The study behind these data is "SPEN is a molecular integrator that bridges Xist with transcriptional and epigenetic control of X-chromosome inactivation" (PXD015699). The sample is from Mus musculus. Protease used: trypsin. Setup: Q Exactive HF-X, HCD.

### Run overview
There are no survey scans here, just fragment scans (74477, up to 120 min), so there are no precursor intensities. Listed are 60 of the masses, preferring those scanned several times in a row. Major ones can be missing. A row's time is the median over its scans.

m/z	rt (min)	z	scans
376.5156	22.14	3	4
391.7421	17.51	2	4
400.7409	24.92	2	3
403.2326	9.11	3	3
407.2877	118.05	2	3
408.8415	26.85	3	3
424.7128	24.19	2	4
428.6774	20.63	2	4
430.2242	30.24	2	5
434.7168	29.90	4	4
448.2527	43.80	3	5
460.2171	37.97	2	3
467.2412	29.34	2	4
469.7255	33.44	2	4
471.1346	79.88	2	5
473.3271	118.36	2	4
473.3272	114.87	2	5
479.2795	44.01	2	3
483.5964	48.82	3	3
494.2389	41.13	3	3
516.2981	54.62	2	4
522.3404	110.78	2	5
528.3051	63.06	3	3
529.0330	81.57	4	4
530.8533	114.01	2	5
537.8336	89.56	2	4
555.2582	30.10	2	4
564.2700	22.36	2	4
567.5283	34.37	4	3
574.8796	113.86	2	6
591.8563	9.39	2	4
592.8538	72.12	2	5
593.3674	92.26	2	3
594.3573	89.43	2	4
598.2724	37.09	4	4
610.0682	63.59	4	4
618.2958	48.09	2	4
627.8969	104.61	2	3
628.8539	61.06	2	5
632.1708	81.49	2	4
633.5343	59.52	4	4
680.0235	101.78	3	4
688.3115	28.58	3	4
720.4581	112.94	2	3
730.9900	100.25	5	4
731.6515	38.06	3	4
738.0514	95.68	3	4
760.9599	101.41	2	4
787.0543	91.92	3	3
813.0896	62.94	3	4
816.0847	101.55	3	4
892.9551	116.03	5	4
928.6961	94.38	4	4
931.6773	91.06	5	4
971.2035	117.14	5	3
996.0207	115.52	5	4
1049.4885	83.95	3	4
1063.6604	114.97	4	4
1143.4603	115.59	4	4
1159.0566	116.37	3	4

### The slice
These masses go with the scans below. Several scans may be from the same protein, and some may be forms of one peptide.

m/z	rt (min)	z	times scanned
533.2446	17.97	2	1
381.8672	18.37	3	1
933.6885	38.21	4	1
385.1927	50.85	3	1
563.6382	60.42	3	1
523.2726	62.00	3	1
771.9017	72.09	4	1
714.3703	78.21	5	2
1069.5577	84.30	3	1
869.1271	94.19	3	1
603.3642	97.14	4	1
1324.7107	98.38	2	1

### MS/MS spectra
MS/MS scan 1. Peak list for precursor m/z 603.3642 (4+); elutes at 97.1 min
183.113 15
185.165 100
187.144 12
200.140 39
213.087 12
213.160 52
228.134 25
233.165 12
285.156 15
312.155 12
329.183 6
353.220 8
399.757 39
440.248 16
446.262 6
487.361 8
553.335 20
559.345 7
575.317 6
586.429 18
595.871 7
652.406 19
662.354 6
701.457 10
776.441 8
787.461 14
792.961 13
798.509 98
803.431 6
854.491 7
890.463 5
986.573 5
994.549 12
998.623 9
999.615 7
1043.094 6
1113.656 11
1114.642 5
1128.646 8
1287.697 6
Labelled peaks: y4 at 487.361, y5 +V at 586.429, y6 +D at 701.457, y7 +P at 798.509, y7++ at 399.757, y9 +SL at 998.623, y10 +D at 1113.656, y19++ at 1043.094, b2 +IV at 213.160, a2 at 185.165, int(KA) at 200.140, int(PD) at 213.087, int(LN) at 228.134, int(LNG) at 285.156, int(PDV) at 312.155, int(PDVK) at 440.248, int(PDVKI) at 553.335, int(PDVKIV) at 652.406
Possible peptides:
  IVLNGIDLKAFLDSLPDVKIVK, probability 90%
Protein: UDP-N-acetylglucosamine--peptide N-acetylglucosaminyltransferase 110 kDa subunit (Ogt, Q8CGY8)

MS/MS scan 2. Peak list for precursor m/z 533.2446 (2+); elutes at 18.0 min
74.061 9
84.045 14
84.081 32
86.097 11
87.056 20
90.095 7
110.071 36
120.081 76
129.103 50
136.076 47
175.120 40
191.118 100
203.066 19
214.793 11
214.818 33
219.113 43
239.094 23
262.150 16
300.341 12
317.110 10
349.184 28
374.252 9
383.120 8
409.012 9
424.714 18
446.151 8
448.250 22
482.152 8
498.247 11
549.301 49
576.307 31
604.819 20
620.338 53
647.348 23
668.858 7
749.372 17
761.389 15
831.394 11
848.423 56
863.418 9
Labelled peaks: y1 +R at 175.120, y2 +S at 262.150, y3 +S at 349.184, y4 +V at 448.250, y5 +T at 549.301, y6 +A at 620.338, y7 +E at 749.372, y8 +N at 863.418, b2 +SD at 203.066, b3 +N at 317.110, b4 +E at 446.151, immonium T at 74.061, immonium E-H2O at 84.045, immonium N at 87.056
Possible peptides:
  SDNEATVSSR, probability 99%
Protein: 5'-3' exoribonuclease 1 (Xrn1, P97789)

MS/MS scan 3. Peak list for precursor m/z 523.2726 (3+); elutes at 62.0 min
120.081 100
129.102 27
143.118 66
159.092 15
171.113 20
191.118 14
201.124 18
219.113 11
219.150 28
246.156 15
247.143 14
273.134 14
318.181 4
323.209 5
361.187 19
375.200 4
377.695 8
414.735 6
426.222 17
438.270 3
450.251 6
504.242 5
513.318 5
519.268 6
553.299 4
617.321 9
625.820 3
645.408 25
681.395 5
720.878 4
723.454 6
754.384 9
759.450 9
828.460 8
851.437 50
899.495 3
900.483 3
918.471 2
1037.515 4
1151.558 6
Labelled peaks: y2 +AR at 246.156, y3 +E at 375.200, y4 +E at 504.242, y5 +L at 617.321, y6 +H at 754.384, y6++ at 377.695, y7 +P at 851.437, y7++ at 426.222, y8 +W at 1037.515, y9 +N at 1151.558, y10++ +V at 625.820, b2 +AV at 171.113, b3 +F at 318.181, a2 at 143.118, int(VF-CO) at 219.150, int(VF) at 247.143, int(FVN) at 361.187, immonium F at 120.081, immonium W at 159.092
Possible peptides:
  AVFVNWPHLEEAR, probability 99%
Protein: 5'-3' exoribonuclease 1 (Xrn1, P97789)

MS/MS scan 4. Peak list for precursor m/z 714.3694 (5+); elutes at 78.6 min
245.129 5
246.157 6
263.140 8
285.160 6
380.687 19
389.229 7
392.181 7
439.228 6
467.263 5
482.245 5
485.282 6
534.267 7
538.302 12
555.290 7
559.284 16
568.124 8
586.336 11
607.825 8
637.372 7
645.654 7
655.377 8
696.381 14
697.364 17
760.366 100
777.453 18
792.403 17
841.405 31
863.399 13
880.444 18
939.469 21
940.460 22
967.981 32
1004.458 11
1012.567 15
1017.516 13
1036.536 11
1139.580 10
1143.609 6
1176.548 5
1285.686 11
Labelled peaks: y2 +AR at 246.157, y5 +SPE at 559.284, y16++ at 841.405, y18++ +PV at 939.469, y19++ +G at 967.981, y19+++ at 645.654, y20++ +V at 1017.516, y22++ +PF at 1139.580, y23+++ +P at 792.403, b4 at 285.160, b8 at 655.377, y9-H2O++ at 482.245, b6-H2O at 439.228, b7-H2O at 538.302, b8-H2O at 637.372, b28-NH3++ at 1285.686, int(PVGFGP) at 555.290
Possible peptides:
  AAAAATVVPPMVGGPPFVGPVGFGPADRGHLDSPEAR, probability 90%
Protein: RNA-binding protein 42 (Rbm42, Q91V81)

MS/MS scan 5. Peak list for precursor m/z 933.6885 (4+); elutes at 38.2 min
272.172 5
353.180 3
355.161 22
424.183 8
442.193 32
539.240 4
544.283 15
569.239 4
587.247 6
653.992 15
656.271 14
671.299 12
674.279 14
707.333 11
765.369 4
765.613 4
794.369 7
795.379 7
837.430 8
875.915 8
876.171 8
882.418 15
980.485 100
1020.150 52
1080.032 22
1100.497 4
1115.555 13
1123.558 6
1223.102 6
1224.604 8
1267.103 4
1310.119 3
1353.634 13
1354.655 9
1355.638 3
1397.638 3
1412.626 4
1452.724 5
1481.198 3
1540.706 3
Labelled peaks: y2 +PR at 272.172, y5 +GSQ at 544.283, y8 +GHV at 837.430, y11 +ASQ at 1123.558, y12 +T at 1224.604, y13 +E at 1353.634, y14 +V at 1452.724, y15++ +H at 795.379, y17++ +SS at 882.418, y19++ +PV at 980.485, y19+++ at 653.992, y21++ +AQ at 1080.032, y22++ +A at 1115.555, y24++ +SQ at 1223.102, y26++ +SS at 1310.119, y30++ at 1481.198, y31+++ +P at 1020.150, b5 at 587.247, b6 +S at 674.279, b5-H2O at 569.239, b6-H2O at 656.271, int(SPPA) at 353.180, int(PQE) at 355.161, int(PQES) at 442.193, int(PQESP) at 539.240
Possible peptides:
  MTPQESPPASSSSSQAAQPVSSHVETASQGHVGSQPR, probability 90%
Protein: 5'-3' exoribonuclease 1 (Xrn1, P97789)

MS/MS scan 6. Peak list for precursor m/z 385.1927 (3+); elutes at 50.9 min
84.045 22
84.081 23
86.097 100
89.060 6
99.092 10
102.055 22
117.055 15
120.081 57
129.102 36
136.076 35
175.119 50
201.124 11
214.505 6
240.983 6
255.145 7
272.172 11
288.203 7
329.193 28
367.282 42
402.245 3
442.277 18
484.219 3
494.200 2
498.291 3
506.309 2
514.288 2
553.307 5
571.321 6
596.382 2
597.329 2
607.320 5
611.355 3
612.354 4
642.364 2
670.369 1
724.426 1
Labelled peaks: y1 +R at 175.119, y2 +P at 272.172, y3 +G at 329.193, y4 +L at 442.277, y5 +E at 571.321, y2-NH3 at 255.145, y5-H2O at 553.307, b5-H2O at 494.200, immonium E-H2O at 84.045, immonium L/I at 86.097, immonium E at 102.055, immonium F at 120.081, immonium Y at 136.076
Possible peptides:
  YGGSFAELGPR, probability 99%
Protein: Lysine-specific demethylase 6B (Kdm6b, Q5NCY0)

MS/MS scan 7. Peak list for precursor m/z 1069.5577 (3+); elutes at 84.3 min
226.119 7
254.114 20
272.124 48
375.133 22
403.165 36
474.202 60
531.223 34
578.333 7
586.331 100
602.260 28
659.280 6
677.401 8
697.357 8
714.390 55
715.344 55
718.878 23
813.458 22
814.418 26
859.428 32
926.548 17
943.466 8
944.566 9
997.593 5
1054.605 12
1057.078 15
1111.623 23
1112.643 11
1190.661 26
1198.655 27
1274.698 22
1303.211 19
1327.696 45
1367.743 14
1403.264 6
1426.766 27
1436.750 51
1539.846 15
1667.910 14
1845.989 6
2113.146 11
Labelled peaks: y8 at 859.428, y15 at 1436.750, y15++ at 718.878, y20 at 1845.989, y23 +PVA at 2113.146, y23++ at 1057.078, y26++ +PGL at 1190.661, y28++ +PA at 1274.698, y29++ +G at 1303.211, b3 +[Acetyl]-ASA at 272.124, b4 +M at 403.165, b5 +A at 474.202, b6 +G at 531.223, b7 +A at 602.260, b8 +G at 659.280, b3-H2O at 254.114, int(AGP) at 226.119
Possible peptides:
  [Acetyl]-ASAMAGAGPAPGLPVAGGPVVPGPGVGIPGKSGEER, probability 90%
Protein: RNA-binding protein 42 (Rbm42, Q91V81)

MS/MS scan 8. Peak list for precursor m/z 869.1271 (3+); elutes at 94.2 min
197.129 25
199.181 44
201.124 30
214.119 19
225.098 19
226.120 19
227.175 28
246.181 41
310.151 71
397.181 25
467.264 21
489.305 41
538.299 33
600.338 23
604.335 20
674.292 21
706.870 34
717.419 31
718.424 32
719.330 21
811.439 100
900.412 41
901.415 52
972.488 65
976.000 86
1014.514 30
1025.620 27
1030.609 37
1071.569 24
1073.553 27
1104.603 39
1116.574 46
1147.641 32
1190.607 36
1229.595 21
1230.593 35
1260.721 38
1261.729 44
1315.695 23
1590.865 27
Labelled peaks: y10 at 972.488, y11 +V at 1071.569, y13 +PF at 1315.695, y14++ +P at 706.870, y20++ at 976.000, b3 +AAA at 214.119, y23-H2O++ at 1116.574, b7-H2O at 538.299, int(GPA) at 226.120
Possible peptides:
  AAAAATVVPPMVGGPPFVGPVGFGPADR, probability 60%
Protein: RNA-binding protein 42 (Rbm42, Q91V81), if the peptide is right
Looks chimeric with: TAHSFEQVLTDITEAIKLDSGVVK/3 at m/z 867.80, with y2 at 246.181, b3 at 310.151, b4 at 397.181, y5 at 489.305, y6 at 604.335, y7 at 717.419

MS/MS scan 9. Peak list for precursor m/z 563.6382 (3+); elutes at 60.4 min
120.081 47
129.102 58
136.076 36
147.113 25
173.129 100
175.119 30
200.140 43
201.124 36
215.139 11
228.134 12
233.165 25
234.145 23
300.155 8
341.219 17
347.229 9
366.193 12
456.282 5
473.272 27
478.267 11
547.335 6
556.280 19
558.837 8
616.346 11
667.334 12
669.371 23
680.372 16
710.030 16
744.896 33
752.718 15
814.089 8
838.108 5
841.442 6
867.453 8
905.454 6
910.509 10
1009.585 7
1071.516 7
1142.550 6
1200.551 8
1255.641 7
Labelled peaks: y1 +K at 147.113, y2 +S at 234.145, y3 +L at 347.229, y10++ at 558.837, y11++ +D at 616.346, y12++ +Q at 680.372, y13++ +E at 744.896, b2 +SL at 201.124, y1-H2O at 129.102, y4-NH3++ at 215.139, a2 at 173.129, int(DAL) at 300.155
Possible peptides:
  SLEQDALRAQMVLSK, probability 99%
Protein: Protein scribble homolog (Scrib, Q80U72)

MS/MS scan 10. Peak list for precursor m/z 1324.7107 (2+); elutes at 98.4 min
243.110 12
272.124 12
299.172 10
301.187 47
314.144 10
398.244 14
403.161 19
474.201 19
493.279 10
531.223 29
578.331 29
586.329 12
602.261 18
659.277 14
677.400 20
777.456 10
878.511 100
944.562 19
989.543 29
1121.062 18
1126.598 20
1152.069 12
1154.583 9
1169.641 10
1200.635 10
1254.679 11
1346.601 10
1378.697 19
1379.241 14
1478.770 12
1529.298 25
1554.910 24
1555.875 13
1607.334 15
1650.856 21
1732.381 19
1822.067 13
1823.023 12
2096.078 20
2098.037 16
Relative to scan 7, the neutral mass is about 558.24 Da lighter. The peaks in common include that scan's b3, b4, b5, b6, b7 and b8. Shifted by that mass: that scan's y8 to 301.187 (y3 here), y15 to 878.511 (y10 here), y23 to 1554.910 (y18 here).
Labelled peaks: y3 +PGK at 301.187, y10 at 878.511, y18 at 1554.910, y21 +PGL at 1822.067, b3 +[Acetyl]-ASA at 272.124, b4 +M at 403.161, b5 +A at 474.201, b6 +G at 531.223, b7 +A at 602.261, b8 +G at 659.277
Possible peptides:
  [Acetyl]-ASAMAGAGPAPGLPVAGGPVVPGPGVGIPGK, probability 90%
Protein: RNA-binding protein 42 (Rbm42, Q91V81)

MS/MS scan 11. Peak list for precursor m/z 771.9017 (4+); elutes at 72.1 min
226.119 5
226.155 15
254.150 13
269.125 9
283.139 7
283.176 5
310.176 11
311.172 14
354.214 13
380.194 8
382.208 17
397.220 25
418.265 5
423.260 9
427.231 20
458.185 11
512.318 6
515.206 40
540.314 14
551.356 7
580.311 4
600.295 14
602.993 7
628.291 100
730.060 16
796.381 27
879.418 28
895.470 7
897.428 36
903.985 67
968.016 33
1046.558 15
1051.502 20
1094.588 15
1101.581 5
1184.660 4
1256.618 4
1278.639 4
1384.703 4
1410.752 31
Labelled peaks: y2 +YK at 310.176, y3 +L at 423.260, y4 +K at 551.356, y9 at 1184.660, y11 +PE at 1410.752, y15++ at 903.985, y15+++ at 602.993, y17++ +GA at 968.016, y20++ +PGV at 1094.588, y20+++ at 730.060, b3 +[Acetyl]-MFH at 458.185, b4 +G at 515.206, b5 +I at 628.291, b7 +PA at 796.381, b8 +T at 897.428, b10 +PG at 1051.502, b13 +VGA at 1278.639, y15-NH3++ at 895.470, b8-H2O at 879.418, a5 at 600.295, int(GAP) at 226.119, int(KP) at 226.155, int(PGV) at 254.150, int(PGN) at 269.125, int(GAPG) at 283.139, int(PGVG) at 311.172, int(PGVGA) at 382.208, int(PGNK) at 397.220
Possible peptides:
  [Acetyl]-MFHGIPATPGVGAPGNKPELYEEVKLYK, probability 90%
Protein: Vacuolar protein sorting-associated protein 28 homolog (Vps28, Q9D1C8)

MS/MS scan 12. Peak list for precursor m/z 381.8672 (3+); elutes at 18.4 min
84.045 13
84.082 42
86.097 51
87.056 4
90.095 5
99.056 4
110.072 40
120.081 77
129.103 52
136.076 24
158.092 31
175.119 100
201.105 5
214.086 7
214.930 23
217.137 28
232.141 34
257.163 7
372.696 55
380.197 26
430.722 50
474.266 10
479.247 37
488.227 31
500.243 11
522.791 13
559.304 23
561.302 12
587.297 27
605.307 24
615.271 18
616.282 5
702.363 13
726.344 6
Labelled peaks: y1 +R at 175.119, y2 +G at 232.141, y7 at 702.363, y8++ +G at 380.197, y9++ +T at 430.722, y10++ +P at 479.247, y1-NH3 at 158.092
Possible peptides:
  VSPTGAAGRDGR, probability 95%
Protein: Protein scribble homolog (Scrib, Q80U72)

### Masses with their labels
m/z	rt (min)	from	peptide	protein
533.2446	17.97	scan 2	SDNEATVSSR	Xrn1
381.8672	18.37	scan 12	VSPTGAAGRDGR	Scrib
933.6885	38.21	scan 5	MTPQESPPASSSSSQAAQPVSSHVETASQGHVGSQPR	Xrn1
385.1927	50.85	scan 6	YGGSFAELGPR	Kdm6b
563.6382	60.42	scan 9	SLEQDALRAQMVLSK	Scrib
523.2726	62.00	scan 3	AVFVNWPHLEEAR	Xrn1
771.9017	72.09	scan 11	[Acetyl]-MFHGIPATPGVGAPGNKPELYEEVKLYK	Vps28
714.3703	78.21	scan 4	AAAAATVVPPMVGGPPFVGPVGFGPADRGHLDSPEAR	Rbm42
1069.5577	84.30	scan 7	[Acetyl]-ASAMAGAGPAPGLPVAGGPVVPGPGVGIPGKSGEER	Rbm42
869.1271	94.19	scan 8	AAAAATVVPPMVGGPPFVGPVGFGPADR (uncertain)	Rbm42, if the peptide is right
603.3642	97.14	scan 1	IVLNGIDLKAFLDSLPDVKIVK	Ogt
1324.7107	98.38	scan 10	[Acetyl]-ASAMAGAGPAPGLPVAGGPVVPGPGVGIPGK	Rbm42

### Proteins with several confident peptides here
- Scans 2, 3 and 5: 3 peptides of 5'-3' exoribonuclease 1 (Xrn1, P97789). These scans cover residues 714-726, 1415-1424 and 1659-1695 of its 1719 residues.
- Scans 4, 7 and 10: 3 peptides of RNA-binding protein 42 (Rbm42, Q91V81). These scans cover residues 2-37 and 101-137 of its 478 residues. Scan 8 may belong here too.
- Scans 9 and 12: 2 peptides of Protein scribble homolog (Scrib, Q80U72). These scans cover residues 1125-1136 and 1518-1532 of its 1665 residues.